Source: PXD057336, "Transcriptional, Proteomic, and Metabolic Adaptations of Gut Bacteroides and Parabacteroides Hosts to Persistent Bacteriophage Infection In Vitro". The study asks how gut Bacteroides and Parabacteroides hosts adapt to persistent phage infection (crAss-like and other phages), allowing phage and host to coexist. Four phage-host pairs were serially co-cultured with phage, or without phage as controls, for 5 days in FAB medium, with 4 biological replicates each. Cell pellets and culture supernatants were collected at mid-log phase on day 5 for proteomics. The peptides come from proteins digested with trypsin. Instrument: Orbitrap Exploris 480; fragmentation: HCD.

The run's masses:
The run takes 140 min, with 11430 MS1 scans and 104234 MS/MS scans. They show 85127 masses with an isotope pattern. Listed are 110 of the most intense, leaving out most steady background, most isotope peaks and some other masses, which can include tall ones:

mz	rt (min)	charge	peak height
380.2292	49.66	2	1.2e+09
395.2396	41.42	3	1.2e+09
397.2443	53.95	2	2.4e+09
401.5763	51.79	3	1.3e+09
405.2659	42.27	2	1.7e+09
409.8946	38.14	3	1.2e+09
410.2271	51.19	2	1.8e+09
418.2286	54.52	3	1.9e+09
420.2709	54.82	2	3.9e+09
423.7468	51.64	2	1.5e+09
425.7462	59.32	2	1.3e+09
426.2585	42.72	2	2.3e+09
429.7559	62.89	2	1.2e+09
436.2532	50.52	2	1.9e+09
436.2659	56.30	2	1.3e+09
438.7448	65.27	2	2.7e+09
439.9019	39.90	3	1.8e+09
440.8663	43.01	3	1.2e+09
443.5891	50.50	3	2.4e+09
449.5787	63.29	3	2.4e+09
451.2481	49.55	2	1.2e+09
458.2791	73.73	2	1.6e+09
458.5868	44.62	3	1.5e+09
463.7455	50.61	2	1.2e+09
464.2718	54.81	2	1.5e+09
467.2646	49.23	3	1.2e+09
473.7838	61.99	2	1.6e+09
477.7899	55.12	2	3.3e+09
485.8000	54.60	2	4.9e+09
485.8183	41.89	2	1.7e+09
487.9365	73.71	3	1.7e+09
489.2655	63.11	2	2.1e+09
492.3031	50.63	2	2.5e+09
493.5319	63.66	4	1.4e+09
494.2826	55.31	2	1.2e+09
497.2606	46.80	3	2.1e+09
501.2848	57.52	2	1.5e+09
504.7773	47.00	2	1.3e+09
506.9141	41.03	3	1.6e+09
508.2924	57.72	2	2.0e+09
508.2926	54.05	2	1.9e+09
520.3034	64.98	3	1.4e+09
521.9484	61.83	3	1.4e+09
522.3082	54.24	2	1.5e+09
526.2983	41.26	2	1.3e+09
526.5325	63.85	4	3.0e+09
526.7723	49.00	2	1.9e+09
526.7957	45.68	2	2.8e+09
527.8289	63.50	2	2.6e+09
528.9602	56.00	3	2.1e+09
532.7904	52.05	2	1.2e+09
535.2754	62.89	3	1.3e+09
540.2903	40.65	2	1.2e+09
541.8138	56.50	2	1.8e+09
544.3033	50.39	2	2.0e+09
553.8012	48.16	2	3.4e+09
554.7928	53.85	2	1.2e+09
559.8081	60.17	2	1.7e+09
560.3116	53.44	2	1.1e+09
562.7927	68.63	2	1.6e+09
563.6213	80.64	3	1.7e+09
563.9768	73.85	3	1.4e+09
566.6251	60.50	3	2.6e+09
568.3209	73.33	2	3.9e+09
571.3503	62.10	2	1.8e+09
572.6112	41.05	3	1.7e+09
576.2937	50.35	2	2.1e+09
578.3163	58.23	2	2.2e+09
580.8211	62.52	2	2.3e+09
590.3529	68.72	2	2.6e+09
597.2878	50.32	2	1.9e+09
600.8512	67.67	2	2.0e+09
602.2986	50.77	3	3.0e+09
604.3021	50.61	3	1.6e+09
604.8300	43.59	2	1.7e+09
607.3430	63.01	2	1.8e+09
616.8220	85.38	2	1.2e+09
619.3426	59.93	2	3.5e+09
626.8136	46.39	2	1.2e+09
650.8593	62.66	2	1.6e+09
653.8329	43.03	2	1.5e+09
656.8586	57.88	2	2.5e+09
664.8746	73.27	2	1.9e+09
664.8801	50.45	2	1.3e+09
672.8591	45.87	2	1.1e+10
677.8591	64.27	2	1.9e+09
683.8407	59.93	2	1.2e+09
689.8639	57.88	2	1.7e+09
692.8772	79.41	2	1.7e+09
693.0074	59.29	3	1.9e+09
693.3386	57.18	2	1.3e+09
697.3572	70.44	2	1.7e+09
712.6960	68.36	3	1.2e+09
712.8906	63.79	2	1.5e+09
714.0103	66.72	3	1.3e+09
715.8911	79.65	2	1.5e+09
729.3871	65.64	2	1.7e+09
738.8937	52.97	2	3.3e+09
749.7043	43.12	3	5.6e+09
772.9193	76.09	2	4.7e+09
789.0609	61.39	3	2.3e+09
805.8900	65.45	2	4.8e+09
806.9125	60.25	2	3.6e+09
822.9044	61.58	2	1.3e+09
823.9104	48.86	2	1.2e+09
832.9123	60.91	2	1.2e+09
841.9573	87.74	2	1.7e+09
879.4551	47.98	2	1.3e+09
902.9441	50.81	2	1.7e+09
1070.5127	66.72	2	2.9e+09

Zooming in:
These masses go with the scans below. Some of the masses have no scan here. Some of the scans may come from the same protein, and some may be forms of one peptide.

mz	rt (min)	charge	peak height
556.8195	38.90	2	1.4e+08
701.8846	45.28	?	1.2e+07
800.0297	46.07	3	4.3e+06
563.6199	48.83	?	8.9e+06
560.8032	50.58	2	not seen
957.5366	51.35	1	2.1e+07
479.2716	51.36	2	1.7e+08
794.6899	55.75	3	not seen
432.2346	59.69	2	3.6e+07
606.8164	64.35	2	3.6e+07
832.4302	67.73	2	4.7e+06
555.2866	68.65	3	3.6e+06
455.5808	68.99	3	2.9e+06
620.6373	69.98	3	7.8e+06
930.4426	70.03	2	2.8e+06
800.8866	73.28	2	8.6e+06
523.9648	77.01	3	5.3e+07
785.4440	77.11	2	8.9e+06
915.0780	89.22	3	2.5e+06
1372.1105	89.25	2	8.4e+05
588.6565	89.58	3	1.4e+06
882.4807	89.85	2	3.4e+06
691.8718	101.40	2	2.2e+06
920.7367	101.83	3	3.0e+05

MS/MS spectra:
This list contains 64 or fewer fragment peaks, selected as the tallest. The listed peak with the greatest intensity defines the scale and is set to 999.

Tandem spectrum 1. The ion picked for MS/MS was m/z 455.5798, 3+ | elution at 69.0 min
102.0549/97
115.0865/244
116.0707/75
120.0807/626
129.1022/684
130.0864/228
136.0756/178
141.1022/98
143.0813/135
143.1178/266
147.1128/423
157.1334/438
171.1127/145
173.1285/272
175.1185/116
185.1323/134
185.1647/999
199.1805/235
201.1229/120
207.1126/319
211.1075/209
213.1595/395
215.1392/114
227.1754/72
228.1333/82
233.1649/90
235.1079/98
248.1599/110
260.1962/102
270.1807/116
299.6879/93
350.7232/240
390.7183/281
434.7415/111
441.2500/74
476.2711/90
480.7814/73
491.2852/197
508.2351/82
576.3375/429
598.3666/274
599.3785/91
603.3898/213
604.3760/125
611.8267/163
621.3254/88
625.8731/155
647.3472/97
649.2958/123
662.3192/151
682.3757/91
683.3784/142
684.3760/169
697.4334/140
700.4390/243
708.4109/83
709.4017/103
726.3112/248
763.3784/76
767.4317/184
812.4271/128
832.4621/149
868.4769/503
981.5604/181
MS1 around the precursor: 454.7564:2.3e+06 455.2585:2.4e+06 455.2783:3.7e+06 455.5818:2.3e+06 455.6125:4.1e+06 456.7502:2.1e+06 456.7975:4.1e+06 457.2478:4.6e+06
Leading candidate: AAFDKGIEC[Carbamidomethyl]ILK
Confidence: almost certain, 99%
Protein: Pectate lyase (pelA, A0A415A2X0, Bacteroides intestinalis)
Interpreted peaks:
129.1022  y1-H2O
120.0807  immonium F
147.1128  y1
115.0865  a2
130.0864  y1-NH3
611.8267  y10(2+)
832.4621  y7
143.0813  b2
260.1962  y2
102.0549  immonium E
647.3472  y11(2+)
480.7814  y8(2+)
Another precursor seems to contribute: LVGLITYKDITK/3 at m/z 455.28, with b2 213.1595, y2 248.1599, b3 270.1807, y4 476.2711, y6 767.4317, y7 868.4769, y8 981.5604

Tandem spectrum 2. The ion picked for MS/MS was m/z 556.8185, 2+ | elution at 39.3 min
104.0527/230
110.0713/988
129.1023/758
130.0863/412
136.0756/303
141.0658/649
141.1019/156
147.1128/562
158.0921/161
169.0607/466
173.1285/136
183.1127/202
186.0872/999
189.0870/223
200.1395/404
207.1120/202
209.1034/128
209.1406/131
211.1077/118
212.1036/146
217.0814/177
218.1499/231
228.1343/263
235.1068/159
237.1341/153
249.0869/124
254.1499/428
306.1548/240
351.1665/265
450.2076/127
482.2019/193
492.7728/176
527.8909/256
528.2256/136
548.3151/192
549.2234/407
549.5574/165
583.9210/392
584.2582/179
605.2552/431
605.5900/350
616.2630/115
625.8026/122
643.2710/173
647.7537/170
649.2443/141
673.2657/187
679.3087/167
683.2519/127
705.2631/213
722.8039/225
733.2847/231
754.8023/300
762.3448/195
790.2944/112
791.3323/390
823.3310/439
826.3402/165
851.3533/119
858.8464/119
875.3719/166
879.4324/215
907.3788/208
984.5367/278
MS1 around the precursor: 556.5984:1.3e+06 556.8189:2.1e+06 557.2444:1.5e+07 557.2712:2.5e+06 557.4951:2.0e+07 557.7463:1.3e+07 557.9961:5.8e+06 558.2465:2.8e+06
Leading candidate: KPEIAEANIK
Confidence: about even, 60%
Protein: 2-oxoacid:acceptor oxidoreductase, alpha subunit (HMPREF2531_03679, A0A139L265, Bacteroides intestinalis), if the peptide is right
Interpreted peaks:
129.1023  y1-H2O
147.1128  y1
130.0863  y1-NH3
984.5367  y9
548.3151  p-NH3(2+)
492.7728  y9(2+)

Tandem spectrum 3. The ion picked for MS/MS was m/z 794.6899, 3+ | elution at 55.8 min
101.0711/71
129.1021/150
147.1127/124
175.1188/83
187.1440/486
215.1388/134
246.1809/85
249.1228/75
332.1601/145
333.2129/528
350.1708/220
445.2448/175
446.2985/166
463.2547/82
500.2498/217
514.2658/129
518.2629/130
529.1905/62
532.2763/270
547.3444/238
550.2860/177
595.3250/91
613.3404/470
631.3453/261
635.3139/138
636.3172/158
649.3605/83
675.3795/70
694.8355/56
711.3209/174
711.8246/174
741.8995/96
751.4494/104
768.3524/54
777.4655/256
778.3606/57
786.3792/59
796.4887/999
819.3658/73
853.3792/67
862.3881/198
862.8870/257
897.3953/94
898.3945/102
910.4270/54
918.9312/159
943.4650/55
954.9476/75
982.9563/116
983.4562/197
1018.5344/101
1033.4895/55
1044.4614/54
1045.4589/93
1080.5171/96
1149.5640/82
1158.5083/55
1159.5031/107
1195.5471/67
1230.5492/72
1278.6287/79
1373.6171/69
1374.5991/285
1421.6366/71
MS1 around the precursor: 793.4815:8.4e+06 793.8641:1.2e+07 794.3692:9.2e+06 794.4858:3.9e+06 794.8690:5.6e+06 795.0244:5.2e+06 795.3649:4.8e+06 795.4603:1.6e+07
Leading candidate: DSNTGAISTDPENHNLMC[Carbamidomethyl]HLR
Confidence: highly likely, 90%
Protein: 2-oxoacid:acceptor oxidoreductase, alpha subunit (HMPREF2531_03679, A0A139L265, Bacteroides intestinalis)
Interpreted peaks:
862.8870  y14(2+) M+1
862.3881  y14(2+)
983.4562  y17(2+) M+1
918.9312  y15(2+)
982.9563  y17(2+)
1080.5171  y8
175.1188  y1
853.3792  y14-H2O(2+)
529.1905  b6-NH3
1033.4895  y18(2+)
943.4650  y7
768.3524  y12(2+)
910.4270  y15-NH3(2+)

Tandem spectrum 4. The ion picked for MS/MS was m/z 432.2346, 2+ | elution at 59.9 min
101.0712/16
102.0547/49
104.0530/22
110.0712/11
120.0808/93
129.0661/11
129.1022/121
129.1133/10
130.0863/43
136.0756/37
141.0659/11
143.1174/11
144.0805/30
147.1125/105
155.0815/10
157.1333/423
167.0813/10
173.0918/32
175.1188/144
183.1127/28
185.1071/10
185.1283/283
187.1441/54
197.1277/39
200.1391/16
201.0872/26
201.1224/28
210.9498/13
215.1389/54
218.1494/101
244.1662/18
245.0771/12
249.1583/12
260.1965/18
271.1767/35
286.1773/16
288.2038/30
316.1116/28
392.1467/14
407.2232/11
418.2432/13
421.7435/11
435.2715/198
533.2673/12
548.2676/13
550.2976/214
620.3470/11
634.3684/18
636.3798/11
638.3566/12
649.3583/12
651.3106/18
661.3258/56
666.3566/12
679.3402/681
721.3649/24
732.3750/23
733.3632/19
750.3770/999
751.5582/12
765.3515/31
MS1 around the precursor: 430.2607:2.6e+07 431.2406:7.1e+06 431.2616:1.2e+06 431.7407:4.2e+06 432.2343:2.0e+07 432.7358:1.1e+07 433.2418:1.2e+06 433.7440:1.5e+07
Leading candidate: IAEDFLR
Confidence: almost certain, 99%
Protein: 2-oxoacid:acceptor oxidoreductase, alpha subunit (HMPREF2531_03679, A0A139L265, Bacteroides intestinalis)
Interpreted peaks:
750.3770  y6
679.3402  y5
157.1333  a2
185.1283  b2
550.2976  y4
435.2715  y3
175.1188  y1
120.0808  immonium F
661.3258  y5-H2O
102.0547  immonium E
271.1767  y2-NH3
173.0918  AE-CO internal
288.2038  y2
316.1116  AED internal
201.0872  AE internal
286.1773  a3
392.1467  EDF internal
418.2432  y3-NH3
245.0771  ED internal
533.2673  y4-NH3
129.1133  immonium R

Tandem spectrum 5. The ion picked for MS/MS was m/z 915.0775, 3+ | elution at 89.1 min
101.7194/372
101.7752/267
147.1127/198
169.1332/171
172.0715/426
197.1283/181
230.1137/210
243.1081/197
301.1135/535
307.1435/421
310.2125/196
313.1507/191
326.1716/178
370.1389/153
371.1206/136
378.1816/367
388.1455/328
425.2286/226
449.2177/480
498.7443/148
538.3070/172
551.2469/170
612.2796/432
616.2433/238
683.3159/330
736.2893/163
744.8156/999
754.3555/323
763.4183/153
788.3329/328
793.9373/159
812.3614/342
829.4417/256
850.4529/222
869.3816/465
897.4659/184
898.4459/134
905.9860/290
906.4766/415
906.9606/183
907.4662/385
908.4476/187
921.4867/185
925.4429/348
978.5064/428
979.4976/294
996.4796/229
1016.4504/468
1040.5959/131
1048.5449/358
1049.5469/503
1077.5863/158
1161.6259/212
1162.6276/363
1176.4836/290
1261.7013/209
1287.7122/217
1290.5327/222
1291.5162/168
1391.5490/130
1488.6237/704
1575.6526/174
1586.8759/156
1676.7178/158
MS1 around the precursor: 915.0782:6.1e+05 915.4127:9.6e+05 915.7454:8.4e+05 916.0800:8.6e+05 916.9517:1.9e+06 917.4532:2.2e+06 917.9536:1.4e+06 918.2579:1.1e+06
Leading candidate: NGESPMPVIAATSPTNC[Carbamidomethyl]FDAAYAAC[Carbamidomethyl]K
Confidence: almost certain, 99%
Protein: 2-oxoacid:acceptor oxidoreductase, alpha subunit (HMPREF2531_03679, A0A139L265, Bacteroides intestinalis)
Interpreted peaks:
744.8156  y13(2+)
1488.6237  y13
301.1135  b3
449.2177  y4
1016.4504  y9
869.3816  y8
612.2796  y5
172.0715  b2
307.1435  y2
378.1816  y3
925.4429  b9
812.3614  b8
683.3159  y6
388.1455  b4
788.3329  y14(2+)
754.3555  y7
1176.4836  y10
616.2433  b6
996.4796  b10
1290.5327  y11
147.1127  y1
310.2125  PVI internal
313.1507  PTN internal
197.1283  PV internal
1575.6526  y14
538.3070  PMPVI internal
169.1332  PV-CO internal
1676.7178  y15
370.1389  b4-H2O
371.1206  b4-NH3

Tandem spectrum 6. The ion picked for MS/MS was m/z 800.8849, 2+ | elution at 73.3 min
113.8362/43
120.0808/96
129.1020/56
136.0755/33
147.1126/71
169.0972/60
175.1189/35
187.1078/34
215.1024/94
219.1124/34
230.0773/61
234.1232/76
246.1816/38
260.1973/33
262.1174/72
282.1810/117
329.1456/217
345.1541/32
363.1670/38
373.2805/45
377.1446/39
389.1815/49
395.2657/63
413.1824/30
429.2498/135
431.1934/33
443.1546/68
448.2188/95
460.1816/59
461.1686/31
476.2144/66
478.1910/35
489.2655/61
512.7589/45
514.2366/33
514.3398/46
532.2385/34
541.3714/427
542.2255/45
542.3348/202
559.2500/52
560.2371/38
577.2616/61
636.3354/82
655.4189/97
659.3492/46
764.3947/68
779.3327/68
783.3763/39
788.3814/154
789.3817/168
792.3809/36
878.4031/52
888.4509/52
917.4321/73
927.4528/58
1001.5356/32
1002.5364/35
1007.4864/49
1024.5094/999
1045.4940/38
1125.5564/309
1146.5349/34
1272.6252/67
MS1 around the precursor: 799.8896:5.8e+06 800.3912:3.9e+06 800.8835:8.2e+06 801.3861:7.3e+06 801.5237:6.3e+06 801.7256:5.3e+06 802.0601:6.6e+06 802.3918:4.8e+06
Leading candidate: VDNFTPYQFNEVK
Confidence: almost certain, 99%
Protein: 2-oxoacid:acceptor oxidoreductase, alpha subunit (HMPREF2531_03679, A0A139L265, Bacteroides intestinalis)
Interpreted peaks:
1024.5094  y8
1125.5564  y9
329.1456  b3
120.0808  immonium F
448.2188  a4
215.1024  b2
636.3354  y5
234.1232  NF-CO internal
262.1174  NF internal
147.1126  y1
764.3947  y6
779.3327  PYQFNE internal
1272.6252  y10
476.2144  b4
489.2655  y4
230.0773  DN internal
577.2616  b5
927.4528  y7
129.1020  y1-H2O
559.2500  b5-H2O
389.1815  PYQ internal
1007.4864  y8-NH3
512.7589  y8(2+)
377.1446  DNF internal
363.1670  NFT internal
246.1816  y2
560.2371  b5-NH3
478.1910  DNFT internal
187.1078  a2
136.0755  immonium Y
345.1541  NFT-H2O internal
Another precursor seems to contribute: ETSNELGKLDGLTQEEADNIAR/3 at m/z 801.73, with y1 175.1189, y6 659.3492, y8 917.4321, y9 1045.4940, y10 1146.5349

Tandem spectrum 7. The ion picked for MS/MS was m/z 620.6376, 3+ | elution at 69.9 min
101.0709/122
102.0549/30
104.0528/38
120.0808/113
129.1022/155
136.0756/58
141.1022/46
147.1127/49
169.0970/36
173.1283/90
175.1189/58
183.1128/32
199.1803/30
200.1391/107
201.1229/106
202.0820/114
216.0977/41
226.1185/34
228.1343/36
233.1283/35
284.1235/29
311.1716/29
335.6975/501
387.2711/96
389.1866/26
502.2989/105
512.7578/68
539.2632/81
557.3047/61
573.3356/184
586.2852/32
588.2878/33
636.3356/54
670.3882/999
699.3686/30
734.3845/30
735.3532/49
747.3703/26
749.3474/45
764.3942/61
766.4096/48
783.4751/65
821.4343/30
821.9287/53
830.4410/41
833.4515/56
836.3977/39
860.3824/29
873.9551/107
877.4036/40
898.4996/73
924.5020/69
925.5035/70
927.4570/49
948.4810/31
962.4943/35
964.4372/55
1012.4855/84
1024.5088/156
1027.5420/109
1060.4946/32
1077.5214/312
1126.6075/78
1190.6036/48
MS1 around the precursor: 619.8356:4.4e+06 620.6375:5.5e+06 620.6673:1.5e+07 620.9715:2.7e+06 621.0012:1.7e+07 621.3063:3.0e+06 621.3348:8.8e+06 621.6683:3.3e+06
Against scan 6, this peptide measures about 259.14 Da heavier. The peaks in common include scan 6's y1, y5, y6, y7, y8 and y8(2+). Moved by the same mass: that scan's b4 to 735.3532 (b6 here), b5 to 836.3977 (b7 here).
Leading candidate: MKVDNFTPYQFNEVK
Confidence: highly likely, 90%
Protein: 2-oxoacid:acceptor oxidoreductase, alpha subunit (HMPREF2531_03679, A0A139L265, Bacteroides intestinalis)
Interpreted peaks:
1024.5088  y8
129.1022  y1-H2O
101.0709  immonium Q
120.0808  immonium F
512.7578  y8(2+)
764.3942  y6
136.0756  immonium Y
636.3356  y5
147.1127  y1
927.4570  y7
735.3532  b6
836.3977  b7
104.0528  immonium M
102.0549  immonium E
747.3703  y6-NH3
Another precursor seems to contribute: LSQYNKVEDIPADVLR/3 at m/z 620.67, with y1 175.1189, b2 201.1229, y3 387.2711, y4 502.2989, y5 573.3356, y6 670.3882, b6 734.3845, y7 783.4751, b7 833.4515, y8 898.4996, b8 962.4943, y9 1027.5420, b9 1077.5214, y10 1126.6075, b10 1190.6036

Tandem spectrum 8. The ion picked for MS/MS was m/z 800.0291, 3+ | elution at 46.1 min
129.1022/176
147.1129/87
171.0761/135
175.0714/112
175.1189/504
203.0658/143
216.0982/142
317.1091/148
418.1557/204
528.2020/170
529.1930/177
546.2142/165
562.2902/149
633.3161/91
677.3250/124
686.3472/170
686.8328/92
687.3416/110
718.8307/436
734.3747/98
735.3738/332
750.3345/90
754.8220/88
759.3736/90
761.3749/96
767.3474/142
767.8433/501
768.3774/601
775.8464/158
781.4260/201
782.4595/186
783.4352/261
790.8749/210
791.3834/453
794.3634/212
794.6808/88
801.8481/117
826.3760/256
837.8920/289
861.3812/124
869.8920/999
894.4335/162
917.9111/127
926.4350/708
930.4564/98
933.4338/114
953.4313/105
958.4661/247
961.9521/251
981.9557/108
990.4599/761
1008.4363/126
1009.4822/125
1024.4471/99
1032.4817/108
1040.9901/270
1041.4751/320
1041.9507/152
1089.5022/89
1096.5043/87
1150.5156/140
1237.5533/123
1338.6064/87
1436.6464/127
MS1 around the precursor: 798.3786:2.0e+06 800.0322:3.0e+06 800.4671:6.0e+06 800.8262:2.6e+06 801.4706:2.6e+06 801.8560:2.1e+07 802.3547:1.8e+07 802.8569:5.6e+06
Leading candidate: DSNTGAISTDPENHNLM[Oxidation]C[Carbamidomethyl]HLR
Confidence: highly likely, 90%
Protein: 2-oxoacid:acceptor oxidoreductase, alpha subunit (HMPREF2531_03679, A0A139L265, Bacteroides intestinalis)
Interpreted peaks:
175.1189  y1
718.8307  y11(2+)
1041.4751  y18(2+)
418.1557  b4
529.1930  b6-NH3
528.2020  b6-H2O
546.2142  b6
317.1091  b3
203.0658  b2
1436.6464  y11
917.9111  y15-H2O(2+)
1009.4822  y18-CH4SO(2+)
861.3812  y14-H2O(2+)
175.0714  a2
1032.4817  y18-H2O(2+)
981.9557  y17-H2O(2+)
953.4313  y16-H2O(2+)
686.8328  y11-CH4SO(2+)
1089.5022  y19-H2O(2+)
1096.5043  y8

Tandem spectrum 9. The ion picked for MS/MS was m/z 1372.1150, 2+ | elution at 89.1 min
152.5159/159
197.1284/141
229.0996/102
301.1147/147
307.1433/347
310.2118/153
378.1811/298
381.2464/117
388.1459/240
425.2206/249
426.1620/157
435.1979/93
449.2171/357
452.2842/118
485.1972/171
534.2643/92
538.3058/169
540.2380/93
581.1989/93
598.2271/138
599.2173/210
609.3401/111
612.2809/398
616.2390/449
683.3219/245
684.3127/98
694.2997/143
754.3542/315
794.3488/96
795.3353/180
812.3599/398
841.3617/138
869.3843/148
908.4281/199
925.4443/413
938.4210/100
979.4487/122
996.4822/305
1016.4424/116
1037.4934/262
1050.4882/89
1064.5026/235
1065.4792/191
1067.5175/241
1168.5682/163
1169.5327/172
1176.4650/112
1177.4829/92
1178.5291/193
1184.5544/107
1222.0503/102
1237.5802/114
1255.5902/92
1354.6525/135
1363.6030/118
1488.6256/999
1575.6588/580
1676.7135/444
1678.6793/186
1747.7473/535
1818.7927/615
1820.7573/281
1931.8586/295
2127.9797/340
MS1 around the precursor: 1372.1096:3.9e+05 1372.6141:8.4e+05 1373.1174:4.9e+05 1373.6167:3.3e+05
The same neutral mass as scan 5, at another charge and at about the same time. The peaks in common include that scan's y5, y6, y7, y8, y9, y13, y14 and y15.
Leading candidate: NGESPMPVIAATSPTNC[Carbamidomethyl]FDAAYAAC[Carbamidomethyl]K
Confidence: almost certain, 99%
Protein: 2-oxoacid:acceptor oxidoreductase, alpha subunit (HMPREF2531_03679, A0A139L265, Bacteroides intestinalis)
Interpreted peaks:
1488.6256  y13
1818.7927  y17
1575.6588  y14
1747.7473  y16
616.2390  b6
1676.7135  y15
925.4443  b9
612.2809  y5
812.3599  b8
449.2171  y4
307.1433  y2
2127.9797  y20
754.3542  y7
996.4822  b10
378.1811  y3
1931.8586  y18
425.2206  PMPV internal
683.3219  y6
1067.5175  b11
388.1459  b4
1064.5026  y20(2+)
599.2173  b6-NH3
908.4281  b9-NH3
1178.5291  y22(2+)
795.3353  b8-NH3
1169.5327  y22-H2O(2+)
485.1972  b5
538.3058  PMPVI internal
1168.5682  b12
310.2118  PVI internal
869.3843  y8
301.1147  b3
197.1284  PV internal
598.2271  b6-H2O
979.4487  b10-NH3
452.2842  PVIAA internal
1363.6030  p-NH3(2+)
381.2464  PVIA internal
1016.4424  y9
1237.5802  b13-H2O
609.3401  PMPVIA internal
229.0996  PM internal
1222.0503  y23(2+)
794.3488  b8-H2O
1255.5902  b13
1050.4882  b11-NH3

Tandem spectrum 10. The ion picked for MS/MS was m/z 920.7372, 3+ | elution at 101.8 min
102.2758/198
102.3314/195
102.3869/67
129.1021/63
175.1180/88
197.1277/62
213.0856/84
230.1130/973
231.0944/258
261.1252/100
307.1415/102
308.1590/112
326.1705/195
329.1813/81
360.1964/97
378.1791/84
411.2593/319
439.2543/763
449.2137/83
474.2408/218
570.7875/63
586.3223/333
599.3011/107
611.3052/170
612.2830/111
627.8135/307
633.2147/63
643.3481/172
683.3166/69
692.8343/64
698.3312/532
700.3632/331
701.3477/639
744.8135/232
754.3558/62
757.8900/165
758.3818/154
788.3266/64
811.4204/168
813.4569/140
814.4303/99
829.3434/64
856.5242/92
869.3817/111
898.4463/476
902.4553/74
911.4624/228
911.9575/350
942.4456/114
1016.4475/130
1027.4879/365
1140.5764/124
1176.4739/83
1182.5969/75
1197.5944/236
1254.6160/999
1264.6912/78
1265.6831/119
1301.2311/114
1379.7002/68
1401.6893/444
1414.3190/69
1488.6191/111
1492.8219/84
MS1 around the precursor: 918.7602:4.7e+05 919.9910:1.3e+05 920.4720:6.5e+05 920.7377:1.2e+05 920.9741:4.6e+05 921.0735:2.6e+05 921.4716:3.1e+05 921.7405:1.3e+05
Relative to scan 9, this peptide measures about 16.97 Da heavier. Shared peaks include that scan's y3, y4, y5, y6, y7, y8, y9 and y13. Shifted by that mass: scan 9's b6 to 633.2147, b8 to 829.3434.
Leading candidate: N[Deamidated]GESPM[Oxidation]PVIAATSPTNC[Carbamidomethyl]FDAAYAAC[Carbamidomethyl]K
Confidence: highly likely, 90%
Protein: 2-oxoacid:acceptor oxidoreductase, alpha subunit (HMPREF2531_03679, A0A139L265, Bacteroides intestinalis)
Interpreted peaks:
744.8135  y13(2+)
1016.4475  y9
612.2830  y5
1488.6191  y13
869.3817  y8
307.1415  y2
378.1791  y3
1176.4739  y10
449.2137  y4
683.3166  y6
829.3434  b8
788.3266  y14(2+)
633.2147  b6
129.1021  y1-H2O
754.3558  y7

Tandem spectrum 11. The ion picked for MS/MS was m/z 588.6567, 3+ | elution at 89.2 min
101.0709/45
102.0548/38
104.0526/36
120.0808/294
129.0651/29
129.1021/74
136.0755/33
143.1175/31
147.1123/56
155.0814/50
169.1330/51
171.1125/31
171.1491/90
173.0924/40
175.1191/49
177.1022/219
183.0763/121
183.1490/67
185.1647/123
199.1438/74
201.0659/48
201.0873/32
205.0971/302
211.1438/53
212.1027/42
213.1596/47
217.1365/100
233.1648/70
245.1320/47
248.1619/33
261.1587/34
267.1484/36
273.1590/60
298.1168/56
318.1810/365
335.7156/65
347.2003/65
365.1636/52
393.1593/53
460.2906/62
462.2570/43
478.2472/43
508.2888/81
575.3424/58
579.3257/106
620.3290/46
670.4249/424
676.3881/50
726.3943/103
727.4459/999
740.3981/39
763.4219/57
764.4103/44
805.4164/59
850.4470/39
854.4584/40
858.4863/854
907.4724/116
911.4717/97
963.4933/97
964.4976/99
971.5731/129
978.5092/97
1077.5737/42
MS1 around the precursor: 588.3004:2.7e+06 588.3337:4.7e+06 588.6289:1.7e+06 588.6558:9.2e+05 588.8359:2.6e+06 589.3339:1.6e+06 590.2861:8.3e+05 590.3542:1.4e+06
Leading candidate: VVVAEQNLGQFAGYLR
Confidence: highly likely, 90%
Protein: 2-oxoacid:acceptor oxidoreductase, alpha subunit (HMPREF2531_03679, A0A139L265, Bacteroides intestinalis)
Interpreted peaks:
120.0808  immonium F
579.3257  y5
726.3943  y6
911.4717  y8
171.1491  a2
508.2888  y4
199.1438  b2
175.1191  y1
101.0709  immonium Q
854.4584  y7
740.3981  b7
102.0548  immonium E
136.0755  immonium Y
Another precursor seems to contribute: GFIMGPILATR/2 at m/z 588.33, with b2 205.0971, b3 318.1810, y4 460.2906, y6 670.4249, y7 727.4459, y8 858.4863, y9 971.5731

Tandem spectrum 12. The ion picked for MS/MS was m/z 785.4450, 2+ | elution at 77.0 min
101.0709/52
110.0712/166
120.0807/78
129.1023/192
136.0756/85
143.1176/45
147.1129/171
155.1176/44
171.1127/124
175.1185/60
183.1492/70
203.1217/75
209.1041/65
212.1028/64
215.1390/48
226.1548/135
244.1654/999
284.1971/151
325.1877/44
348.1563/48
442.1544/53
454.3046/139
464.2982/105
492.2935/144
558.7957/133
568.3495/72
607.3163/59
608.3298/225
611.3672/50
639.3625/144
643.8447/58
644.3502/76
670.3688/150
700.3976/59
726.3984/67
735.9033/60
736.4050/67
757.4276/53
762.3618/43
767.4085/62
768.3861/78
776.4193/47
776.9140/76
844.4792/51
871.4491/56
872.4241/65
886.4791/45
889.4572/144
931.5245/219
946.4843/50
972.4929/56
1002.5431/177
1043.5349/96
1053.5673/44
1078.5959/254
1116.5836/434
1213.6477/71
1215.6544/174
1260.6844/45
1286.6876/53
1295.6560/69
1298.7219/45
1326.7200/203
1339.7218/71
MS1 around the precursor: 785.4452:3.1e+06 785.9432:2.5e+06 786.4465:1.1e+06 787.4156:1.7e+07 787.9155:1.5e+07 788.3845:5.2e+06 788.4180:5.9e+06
Leading candidate: VALAHFSYINPLPK
Confidence: almost certain, 99%
Protein: 2-oxoacid:acceptor oxidoreductase, alpha subunit (HMPREF2531_03679, A0A139L265, Bacteroides intestinalis)
Interpreted peaks:
244.1654  y2
1116.5836  b10
1078.5959  y9
608.3298  y10(2+)
931.5245  y8
1326.7200  b12
129.1023  y1-H2O
1002.5431  b9
1215.6544  y10
147.1129  y1
110.0712  immonium H
284.1971  b3
492.2935  b5
889.4572  b8
639.3625  b6
454.3046  y4
226.1548  y2-H2O
558.7957  b10(2+)
171.1127  b2
464.2982  a5
136.0756  immonium Y
120.0807  immonium F
644.3502  y11(2+) M+1
568.3495  y5
1213.6477  b11
726.3984  b7
736.4050  y13(2+) M+1
209.1041  AH internal
212.1028  NP internal
735.9033  y13(2+)
607.3163  b11(2+)
700.3976  y12(2+)
643.8447  y11(2+)
871.4491  b8-H2O
1286.6876  y11
611.3672  a6
1298.7219  a12
143.1176  a2
325.1877  INP internal

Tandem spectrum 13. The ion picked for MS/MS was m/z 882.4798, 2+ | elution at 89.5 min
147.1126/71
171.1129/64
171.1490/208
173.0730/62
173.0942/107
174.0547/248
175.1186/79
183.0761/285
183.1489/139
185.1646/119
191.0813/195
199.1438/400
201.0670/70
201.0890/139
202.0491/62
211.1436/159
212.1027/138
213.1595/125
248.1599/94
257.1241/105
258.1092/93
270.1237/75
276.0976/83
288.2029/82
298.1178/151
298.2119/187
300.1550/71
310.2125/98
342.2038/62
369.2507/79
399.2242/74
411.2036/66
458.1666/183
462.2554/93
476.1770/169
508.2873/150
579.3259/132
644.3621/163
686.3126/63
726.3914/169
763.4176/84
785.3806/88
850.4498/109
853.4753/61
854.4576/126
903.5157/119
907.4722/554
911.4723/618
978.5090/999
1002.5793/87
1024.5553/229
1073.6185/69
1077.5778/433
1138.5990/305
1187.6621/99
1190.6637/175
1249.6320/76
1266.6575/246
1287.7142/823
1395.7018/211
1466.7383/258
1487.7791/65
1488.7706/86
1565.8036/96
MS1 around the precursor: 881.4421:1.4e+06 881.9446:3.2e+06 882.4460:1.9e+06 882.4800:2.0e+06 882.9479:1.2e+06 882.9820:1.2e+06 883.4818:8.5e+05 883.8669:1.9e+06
Same neutral mass as scan 11, at another charge and at about the same time. Shared peaks include scan 11's b2, y1, y4, y5, y6, y7 and y8.
Leading candidate: VVVAEQNLGQFAGYLR
Confidence: almost certain, 99%
Protein: 2-oxoacid:acceptor oxidoreductase, alpha subunit (HMPREF2531_03679, A0A139L265, Bacteroides intestinalis)
Interpreted peaks:
911.4723  y8
199.1438  b2
1138.5990  y10
1466.7383  y13
1266.6575  y11
1024.5553  y9
1395.7018  y12
171.1490  a2
298.2119  b3
726.3914  y6
508.2873  y4
579.3259  y5
854.4576  y7
1565.8036  y14
288.2029  y2
175.1186  y1
369.2507  b4
1249.6320  y11-NH3
399.2242  VVAE internal
300.1550  VAE internal
853.4753  b8

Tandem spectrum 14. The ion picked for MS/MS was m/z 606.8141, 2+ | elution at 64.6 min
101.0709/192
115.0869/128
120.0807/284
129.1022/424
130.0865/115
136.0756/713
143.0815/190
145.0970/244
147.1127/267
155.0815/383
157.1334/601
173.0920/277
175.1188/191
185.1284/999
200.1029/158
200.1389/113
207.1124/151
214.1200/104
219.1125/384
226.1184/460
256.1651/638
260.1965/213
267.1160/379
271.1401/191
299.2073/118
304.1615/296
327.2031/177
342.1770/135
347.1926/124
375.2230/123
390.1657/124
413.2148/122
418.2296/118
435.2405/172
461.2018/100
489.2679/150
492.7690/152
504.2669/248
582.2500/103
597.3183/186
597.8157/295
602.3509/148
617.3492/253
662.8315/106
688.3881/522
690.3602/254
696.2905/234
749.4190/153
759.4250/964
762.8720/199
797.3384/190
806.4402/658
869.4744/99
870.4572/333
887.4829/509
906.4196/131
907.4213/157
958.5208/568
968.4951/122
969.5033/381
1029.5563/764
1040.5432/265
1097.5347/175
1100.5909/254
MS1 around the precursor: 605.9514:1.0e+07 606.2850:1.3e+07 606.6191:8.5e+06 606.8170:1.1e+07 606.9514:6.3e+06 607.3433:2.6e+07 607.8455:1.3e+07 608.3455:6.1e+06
Leading candidate: ATAYGFIAAAEK
Confidence: almost certain, 99%
Protein: 2-oxoacid:acceptor oxidoreductase, alpha subunit (HMPREF2531_03679, A0A139L265, Bacteroides intestinalis)
Interpreted peaks:
136.0756  immonium Y
806.4402  y8
256.1651  IAA internal
226.1184  b3-H2O
129.1022  y1-H2O
155.0815  b2-H2O
969.5033  y9
597.8157  p-H2O(2+)
120.0807  immonium F
173.0920  b2
147.1127  y1
1040.5432  y10
145.0970  a2
327.2031  IAAA internal
749.4190  y7
489.2679  y5
602.3509  y6
347.1926  y3
418.2296  y4
130.0865  y1-NH3
214.1200  AAA internal

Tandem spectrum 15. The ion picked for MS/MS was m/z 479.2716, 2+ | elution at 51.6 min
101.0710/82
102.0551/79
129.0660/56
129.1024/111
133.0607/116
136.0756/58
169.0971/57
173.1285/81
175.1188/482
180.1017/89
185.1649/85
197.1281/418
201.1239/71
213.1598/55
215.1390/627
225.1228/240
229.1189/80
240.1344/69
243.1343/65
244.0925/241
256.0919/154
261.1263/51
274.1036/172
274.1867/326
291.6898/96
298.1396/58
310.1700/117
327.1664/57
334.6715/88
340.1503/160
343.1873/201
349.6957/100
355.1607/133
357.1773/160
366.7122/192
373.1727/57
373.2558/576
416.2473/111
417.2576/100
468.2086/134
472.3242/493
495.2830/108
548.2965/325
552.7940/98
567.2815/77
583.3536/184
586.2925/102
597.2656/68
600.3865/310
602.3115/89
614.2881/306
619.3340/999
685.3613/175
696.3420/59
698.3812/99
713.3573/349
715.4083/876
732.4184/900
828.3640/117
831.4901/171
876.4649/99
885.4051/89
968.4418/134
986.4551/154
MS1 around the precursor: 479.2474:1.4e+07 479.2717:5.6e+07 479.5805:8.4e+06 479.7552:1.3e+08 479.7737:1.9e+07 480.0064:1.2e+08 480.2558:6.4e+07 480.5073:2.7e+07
Leading candidate: ELDQVVVR
Confidence: almost certain, 99%
Protein: 2-oxoacid:acceptor oxidoreductase, alpha subunit (HMPREF2531_03679, A0A139L265, Bacteroides intestinalis)
Interpreted peaks:
715.4083  y6
215.1390  a2
373.2558  y3
472.3242  y4
175.1188  y1
274.1867  y2
600.3865  y5
225.1228  b2-H2O
583.3536  y5-NH3
340.1503  b3-H2O
357.1773  LDQ internal
468.2086  b4-H2O
349.6957  y6-NH3(2+)
698.3812  y6-NH3
101.0710  immonium Q
102.0551  a1
567.2815  b5-H2O
243.1343  b2
Another precursor seems to contribute: VNDREVVDGTVIAMNKR/4 at m/z 479.76, with y3 417.2576, y4 548.2965, b5 614.2881, y5 619.3340, b6 713.3573, y6 732.4184, y7 831.4901

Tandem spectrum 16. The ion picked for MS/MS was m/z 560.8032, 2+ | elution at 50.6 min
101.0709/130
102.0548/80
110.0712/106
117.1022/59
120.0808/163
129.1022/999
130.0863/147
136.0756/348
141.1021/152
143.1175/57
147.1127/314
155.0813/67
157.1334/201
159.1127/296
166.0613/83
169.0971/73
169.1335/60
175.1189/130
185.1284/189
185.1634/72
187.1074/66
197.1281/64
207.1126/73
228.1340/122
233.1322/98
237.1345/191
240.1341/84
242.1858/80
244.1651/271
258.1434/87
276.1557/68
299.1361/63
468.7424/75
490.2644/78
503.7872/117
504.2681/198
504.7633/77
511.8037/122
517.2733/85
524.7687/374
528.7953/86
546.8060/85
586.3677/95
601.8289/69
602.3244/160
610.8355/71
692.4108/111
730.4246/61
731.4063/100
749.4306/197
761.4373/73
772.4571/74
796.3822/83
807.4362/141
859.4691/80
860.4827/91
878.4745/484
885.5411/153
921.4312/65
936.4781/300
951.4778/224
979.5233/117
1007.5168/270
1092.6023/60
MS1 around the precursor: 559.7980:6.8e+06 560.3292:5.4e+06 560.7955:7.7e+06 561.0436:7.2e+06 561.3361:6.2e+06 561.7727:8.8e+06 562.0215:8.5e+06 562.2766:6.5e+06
Against scan 4, this peptide measures about 257.14 Da heavier. The peaks in common include scan 4's b2. Moved by the same mass: that scan's y3 to 692.4108 (y5 here), y4 to 807.4362 (y6 here), y5 to 936.4781 (y7 here), y6 to 1007.5168 (y8 here).
Leading candidate: IAEDFLREK
Confidence: almost certain, 99%
Protein: 2-oxoacid:acceptor oxidoreductase, alpha subunit (HMPREF2531_03679, A0A139L265, Bacteroides intestinalis)
Interpreted peaks:
129.1022  y1-H2O
147.1127  y1
936.4781  y7
1007.5168  y8
157.1334  a2
185.1284  b2
120.0808  immonium F
130.0863  y1-NH3
807.4362  y6
692.4108  y5
258.1434  y2-H2O
102.0548  immonium E
468.7424  y7(2+)
276.1557  y2

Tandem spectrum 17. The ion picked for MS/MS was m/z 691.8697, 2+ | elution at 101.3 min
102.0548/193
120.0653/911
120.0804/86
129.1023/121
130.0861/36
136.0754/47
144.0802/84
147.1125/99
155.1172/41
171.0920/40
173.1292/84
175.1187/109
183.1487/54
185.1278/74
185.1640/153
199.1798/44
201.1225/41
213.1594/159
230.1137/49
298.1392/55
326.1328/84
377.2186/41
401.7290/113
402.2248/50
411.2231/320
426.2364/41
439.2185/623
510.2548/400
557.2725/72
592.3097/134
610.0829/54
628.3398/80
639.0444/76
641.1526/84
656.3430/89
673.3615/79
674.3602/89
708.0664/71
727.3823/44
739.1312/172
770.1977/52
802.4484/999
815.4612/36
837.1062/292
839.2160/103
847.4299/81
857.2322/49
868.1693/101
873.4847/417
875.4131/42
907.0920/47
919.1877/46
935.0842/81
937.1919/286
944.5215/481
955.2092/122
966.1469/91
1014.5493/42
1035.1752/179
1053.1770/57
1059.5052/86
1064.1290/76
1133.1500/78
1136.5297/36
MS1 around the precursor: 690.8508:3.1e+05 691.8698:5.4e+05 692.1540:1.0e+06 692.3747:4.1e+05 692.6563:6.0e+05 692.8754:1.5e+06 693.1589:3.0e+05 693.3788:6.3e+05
Leading candidate: [Gln->pyro-Glu]-QDVIAAPISQMVK
Confidence: almost certain, 99%
Protein: 2-oxoacid:acceptor oxidoreductase, alpha subunit (HMPREF2531_03679, A0A139L265, Bacteroides intestinalis)
Interpreted peaks:
802.4484  y7
439.2185  b4
944.5215  y9
873.4847  y8
510.2548  b5
411.2231  a4
592.3097  y5
129.1023  y1-H2O
401.7290  y7(2+)
147.1125  y1
656.3430  PISQMV internal
326.1328  b3
557.2725  PISQM internal
298.1392  a3
377.2186  y3
426.2364  PISQ internal
130.0861  y1-NH3

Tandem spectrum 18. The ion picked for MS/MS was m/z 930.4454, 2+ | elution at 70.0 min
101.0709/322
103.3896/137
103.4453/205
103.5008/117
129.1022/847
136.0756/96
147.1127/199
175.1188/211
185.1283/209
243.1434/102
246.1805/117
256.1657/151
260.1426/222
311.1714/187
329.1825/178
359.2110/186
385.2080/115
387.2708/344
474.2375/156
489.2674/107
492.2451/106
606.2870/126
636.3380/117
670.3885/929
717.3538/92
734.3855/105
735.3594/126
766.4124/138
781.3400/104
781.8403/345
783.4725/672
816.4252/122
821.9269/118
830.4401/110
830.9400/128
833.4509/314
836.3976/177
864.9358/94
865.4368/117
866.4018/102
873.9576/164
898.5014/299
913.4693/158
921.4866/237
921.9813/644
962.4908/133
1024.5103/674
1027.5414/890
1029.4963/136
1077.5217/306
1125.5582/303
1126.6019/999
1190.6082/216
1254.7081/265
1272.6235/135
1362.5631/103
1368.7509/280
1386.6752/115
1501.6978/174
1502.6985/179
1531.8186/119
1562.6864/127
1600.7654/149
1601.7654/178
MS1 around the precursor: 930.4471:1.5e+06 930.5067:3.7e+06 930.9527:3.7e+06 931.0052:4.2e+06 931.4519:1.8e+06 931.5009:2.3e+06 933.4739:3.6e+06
The same neutral mass as scan 7, at another charge and at about the same time. Shared peaks include scan 7's b7, y1, y5 and y8.
Leading candidate: MKVDNFTPYQFNEVK
Confidence: highly likely, 90%
Protein: 2-oxoacid:acceptor oxidoreductase, alpha subunit (HMPREF2531_03679, A0A139L265, Bacteroides intestinalis)
Interpreted peaks:
129.1022  y1-H2O
1024.5103  y8
101.0709  immonium Q
1125.5582  y9
260.1426  b2
147.1127  y1
359.2110  b3
1502.6985  y12 M+1
1601.7654  y13 M+1
836.3976  b7
1501.6978  y12
474.2375  b4
1600.7654  y13
1272.6235  y10
246.1805  y2
636.3380  y5
865.4368  y14(2+) M+1
1386.6752  y11
489.2674  y4
136.0756  immonium Y
864.9358  y14(2+)
Another precursor seems to contribute: LSQYNKVEDIPADVLR/2 at m/z 930.50, with y1 175.1188, b3 329.1825, y3 387.2708, b4 492.2451, b5 606.2870, y6 670.3885, b6 734.3855, y7 783.4725, b7 833.4509, y8 898.5014, b8 962.4908, y9 1027.5414, b9 1077.5217, b10 1190.6082, y11 1254.7081, y12 1368.7509, y13 1531.8186

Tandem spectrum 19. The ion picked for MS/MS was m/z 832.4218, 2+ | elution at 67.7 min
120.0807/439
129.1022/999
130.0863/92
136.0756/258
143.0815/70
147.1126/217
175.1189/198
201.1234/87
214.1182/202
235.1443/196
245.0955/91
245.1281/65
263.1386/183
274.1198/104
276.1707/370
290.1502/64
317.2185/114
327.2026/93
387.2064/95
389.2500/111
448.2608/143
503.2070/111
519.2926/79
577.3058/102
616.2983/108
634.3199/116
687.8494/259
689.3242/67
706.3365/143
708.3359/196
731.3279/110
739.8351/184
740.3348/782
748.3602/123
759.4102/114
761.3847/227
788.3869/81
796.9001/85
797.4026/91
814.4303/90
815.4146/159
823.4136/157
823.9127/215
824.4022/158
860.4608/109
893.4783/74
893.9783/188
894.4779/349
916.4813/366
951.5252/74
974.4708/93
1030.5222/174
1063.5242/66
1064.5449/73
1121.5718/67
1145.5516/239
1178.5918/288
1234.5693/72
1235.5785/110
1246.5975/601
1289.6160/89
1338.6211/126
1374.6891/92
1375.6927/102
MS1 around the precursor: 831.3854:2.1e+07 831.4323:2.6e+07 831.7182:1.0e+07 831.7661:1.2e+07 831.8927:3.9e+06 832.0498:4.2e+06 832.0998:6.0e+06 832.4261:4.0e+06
Leading candidate: AAFKTDNPIEEMGIK
Confidence: almost certain, 99%
Protein: 2-oxoacid:acceptor oxidoreductase, alpha subunit (HMPREF2531_03679, A0A139L265, Bacteroides intestinalis)
Interpreted peaks:
129.1022  y1-H2O
1246.5975  y11
120.0807  immonium F
916.4813  y8
687.8494  y12(2+)
1145.5516  y10
761.3847  y13(2+)
147.1126  y1
823.9127  p-NH3(2+)
1030.5222  y9
823.4136  p-H2O(2+)
448.2608  y4
748.3602  b7
634.3199  b6
317.2185  y3
577.3058  y5
1375.6927  y12 M+1
1374.6891  y12
130.0863  y1-NH3
797.4026  y14(2+) M+1
796.9001  y14(2+)
788.3869  y14-NH3(2+)
519.2926  b5
143.0815  b2
689.3242  y6-NH3
290.1502  b3

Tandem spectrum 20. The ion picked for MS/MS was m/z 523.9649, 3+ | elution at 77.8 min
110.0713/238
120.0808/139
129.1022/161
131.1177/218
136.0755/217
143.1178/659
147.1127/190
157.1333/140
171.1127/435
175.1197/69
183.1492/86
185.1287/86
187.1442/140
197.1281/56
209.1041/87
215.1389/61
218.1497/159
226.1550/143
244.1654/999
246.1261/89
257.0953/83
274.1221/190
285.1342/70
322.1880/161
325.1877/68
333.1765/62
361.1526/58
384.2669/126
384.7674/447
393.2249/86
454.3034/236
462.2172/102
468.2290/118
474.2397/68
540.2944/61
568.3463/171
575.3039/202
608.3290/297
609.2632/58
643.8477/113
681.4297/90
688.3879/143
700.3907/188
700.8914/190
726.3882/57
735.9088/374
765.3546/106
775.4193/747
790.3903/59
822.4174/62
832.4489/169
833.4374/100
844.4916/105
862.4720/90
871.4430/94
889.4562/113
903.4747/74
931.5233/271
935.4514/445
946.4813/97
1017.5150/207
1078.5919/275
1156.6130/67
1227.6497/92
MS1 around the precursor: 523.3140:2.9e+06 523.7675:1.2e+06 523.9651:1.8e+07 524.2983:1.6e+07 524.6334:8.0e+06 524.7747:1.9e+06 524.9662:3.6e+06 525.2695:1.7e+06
Same neutral mass as scan 12, at another charge. The peaks in common include that scan's y4, y5, y8, y9, y10(2+), y11(2+), y12(2+) and y13(2+).
Leading candidate: VALAHFSYINPLPK
Confidence: almost certain, 99%
Protein: 2-oxoacid:acceptor oxidoreductase, alpha subunit (HMPREF2531_03679, A0A139L265, Bacteroides intestinalis)
Interpreted peaks:
244.1654  y2
143.1178  a2
171.1127  b2
735.9088  y13(2+)
608.3290  y10(2+)
1078.5919  y9
931.5233  y8
110.0713  immonium H
454.3034  y4
136.0755  immonium Y
700.8914  y12(2+) M+1
147.1127  y1
700.3907  y12(2+)
568.3463  y5
129.1022  y1-H2O
322.1880  LAH internal
226.1550  y2-H2O
157.1333  AL-CO internal
120.0808  immonium F
889.4562  b8
643.8477  y11(2+)
844.4916  y7
871.4430  b8-H2O
681.4297  y6
209.1041  AH internal
393.2249  ALAH internal
185.1287  AL internal
285.1342  HF internal
325.1877  INP internal
726.3882  b7

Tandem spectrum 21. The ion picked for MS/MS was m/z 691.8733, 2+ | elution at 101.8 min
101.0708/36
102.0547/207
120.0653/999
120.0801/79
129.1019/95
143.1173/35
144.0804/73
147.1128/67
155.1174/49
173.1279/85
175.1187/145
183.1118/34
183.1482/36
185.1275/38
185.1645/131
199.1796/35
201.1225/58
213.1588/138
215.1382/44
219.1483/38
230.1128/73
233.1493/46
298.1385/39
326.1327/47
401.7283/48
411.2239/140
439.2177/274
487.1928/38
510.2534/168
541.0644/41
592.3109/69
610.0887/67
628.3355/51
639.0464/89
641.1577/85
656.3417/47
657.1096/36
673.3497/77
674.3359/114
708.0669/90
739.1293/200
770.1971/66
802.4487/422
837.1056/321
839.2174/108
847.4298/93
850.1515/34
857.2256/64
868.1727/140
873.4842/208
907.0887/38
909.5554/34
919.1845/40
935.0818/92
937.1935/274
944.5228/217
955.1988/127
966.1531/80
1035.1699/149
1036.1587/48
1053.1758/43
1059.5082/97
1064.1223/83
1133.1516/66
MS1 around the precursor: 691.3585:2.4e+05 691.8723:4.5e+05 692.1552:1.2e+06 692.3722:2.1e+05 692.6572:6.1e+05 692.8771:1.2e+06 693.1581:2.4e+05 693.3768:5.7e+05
Same precursor as scan 17 and at about the same time. The peaks in common include that scan's b4, b5, y1, y5, y7, y7(2+), y8 and y9.
Leading candidate: [Gln->pyro-Glu]-QDVIAAPISQMVK
Confidence: almost certain, 99%
Protein: 2-oxoacid:acceptor oxidoreductase, alpha subunit (HMPREF2531_03679, A0A139L265, Bacteroides intestinalis)
Interpreted peaks:
802.4487  y7
439.2177  b4
944.5228  y9
873.4842  y8
510.2534  b5
411.2239  a4
129.1019  y1-H2O
592.3109  y5
147.1128  y1
401.7283  y7(2+)
326.1327  b3
656.3417  PISQMV internal
298.1385  a3
101.0708  immonium Q

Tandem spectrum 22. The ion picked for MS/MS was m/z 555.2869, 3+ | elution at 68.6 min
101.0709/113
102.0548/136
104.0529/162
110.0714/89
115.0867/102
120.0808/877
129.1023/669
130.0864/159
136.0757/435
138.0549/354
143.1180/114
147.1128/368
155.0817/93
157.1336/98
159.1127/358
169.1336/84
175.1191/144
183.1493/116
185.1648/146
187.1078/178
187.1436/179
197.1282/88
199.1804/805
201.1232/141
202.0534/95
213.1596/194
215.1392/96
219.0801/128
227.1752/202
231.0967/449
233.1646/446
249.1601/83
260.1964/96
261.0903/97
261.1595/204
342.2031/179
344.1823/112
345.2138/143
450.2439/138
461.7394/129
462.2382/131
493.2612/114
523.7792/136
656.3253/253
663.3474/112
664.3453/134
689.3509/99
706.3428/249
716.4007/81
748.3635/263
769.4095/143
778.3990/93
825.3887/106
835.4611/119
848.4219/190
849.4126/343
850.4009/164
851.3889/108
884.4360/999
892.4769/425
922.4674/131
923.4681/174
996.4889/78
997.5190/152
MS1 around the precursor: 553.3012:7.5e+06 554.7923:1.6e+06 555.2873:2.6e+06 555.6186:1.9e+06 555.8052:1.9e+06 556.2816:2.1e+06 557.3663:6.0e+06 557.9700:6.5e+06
Leading candidate: AAFKTDNPIEEMGIK
Confidence: highly likely, 90%
Protein: 2-oxoacid:acceptor oxidoreductase, alpha subunit (HMPREF2531_03679, A0A139L265, Bacteroides intestinalis)
Interpreted peaks:
120.0808  immonium F
129.1023  y1-H2O
147.1128  y1
159.1127  y3(2+)
748.3635  b7
706.3428  y6
104.0529  immonium M
130.0864  y1-NH3
102.0548  immonium E
115.0867  a2
260.1964  y2

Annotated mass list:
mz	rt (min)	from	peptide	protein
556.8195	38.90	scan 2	KPEIAEANIK (uncertain)	2-oxoacid:acceptor oxidoreductase, alpha subunit (A0A139L265), if the peptide is right
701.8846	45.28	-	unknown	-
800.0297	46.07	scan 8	DSNTGAISTDPENHNLM[Oxidation]C[Carbamidomethyl]HLR	2-oxoacid:acceptor oxidoreductase, alpha subunit (A0A139L265)
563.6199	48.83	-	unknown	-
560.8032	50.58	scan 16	IAEDFLREK	2-oxoacid:acceptor oxidoreductase, alpha subunit (A0A139L265)
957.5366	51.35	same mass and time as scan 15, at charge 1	ELDQVVVR	2-oxoacid:acceptor oxidoreductase, alpha subunit (A0A139L265)
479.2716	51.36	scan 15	ELDQVVVR	2-oxoacid:acceptor oxidoreductase, alpha subunit (A0A139L265)
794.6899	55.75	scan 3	DSNTGAISTDPENHNLMC[Carbamidomethyl]HLR	2-oxoacid:acceptor oxidoreductase, alpha subunit (A0A139L265)
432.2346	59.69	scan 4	IAEDFLR	2-oxoacid:acceptor oxidoreductase, alpha subunit (A0A139L265)
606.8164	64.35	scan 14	ATAYGFIAAAEK	2-oxoacid:acceptor oxidoreductase, alpha subunit (A0A139L265)
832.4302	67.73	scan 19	AAFKTDNPIEEMGIK	2-oxoacid:acceptor oxidoreductase, alpha subunit (A0A139L265)
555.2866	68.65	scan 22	AAFKTDNPIEEMGIK	2-oxoacid:acceptor oxidoreductase, alpha subunit (A0A139L265)
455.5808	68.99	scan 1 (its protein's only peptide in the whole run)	AAFDKGIEC[Carbamidomethyl]ILK	pelA (rests on one peptide)
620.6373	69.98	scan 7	MKVDNFTPYQFNEVK	2-oxoacid:acceptor oxidoreductase, alpha subunit (A0A139L265)
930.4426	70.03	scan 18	MKVDNFTPYQFNEVK	2-oxoacid:acceptor oxidoreductase, alpha subunit (A0A139L265)
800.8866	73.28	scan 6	VDNFTPYQFNEVK	2-oxoacid:acceptor oxidoreductase, alpha subunit (A0A139L265)
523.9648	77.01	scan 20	VALAHFSYINPLPK	2-oxoacid:acceptor oxidoreductase, alpha subunit (A0A139L265)
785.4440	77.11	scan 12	VALAHFSYINPLPK	2-oxoacid:acceptor oxidoreductase, alpha subunit (A0A139L265)
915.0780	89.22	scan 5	NGESPMPVIAATSPTNC[Carbamidomethyl]FDAAYAAC[Carbamidomethyl]K	2-oxoacid:acceptor oxidoreductase, alpha subunit (A0A139L265)
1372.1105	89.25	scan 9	NGESPMPVIAATSPTNC[Carbamidomethyl]FDAAYAAC[Carbamidomethyl]K	2-oxoacid:acceptor oxidoreductase, alpha subunit (A0A139L265)
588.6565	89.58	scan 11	VVVAEQNLGQFAGYLR	2-oxoacid:acceptor oxidoreductase, alpha subunit (A0A139L265)
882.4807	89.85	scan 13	VVVAEQNLGQFAGYLR	2-oxoacid:acceptor oxidoreductase, alpha subunit (A0A139L265)
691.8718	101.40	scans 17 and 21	[Gln->pyro-Glu]-QDVIAAPISQMVK	2-oxoacid:acceptor oxidoreductase, alpha subunit (A0A139L265)
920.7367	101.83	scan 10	N[Deamidated]GESPM[Oxidation]PVIAATSPTNC[Carbamidomethyl]FDAAYAAC[Carbamidomethyl]K	2-oxoacid:acceptor oxidoreductase, alpha subunit (A0A139L265)

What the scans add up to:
- Scans 3, 4, 5, 6, 7, 8, 9, 10, 11, 12, 13, 14, 15, 16, 17, 18, 19, 20, 21 and 22: 12 peptides of 2-oxoacid:acceptor oxidoreductase, alpha subunit (HMPREF2531_03679, A0A139L265, Bacteroides intestinalis). These scans cover residues 9-16, 121-148, 183-191, 244-255, 367-392, 472-492, 541-554 and 566-596 of its 615 residues. Scan 2 may belong here too.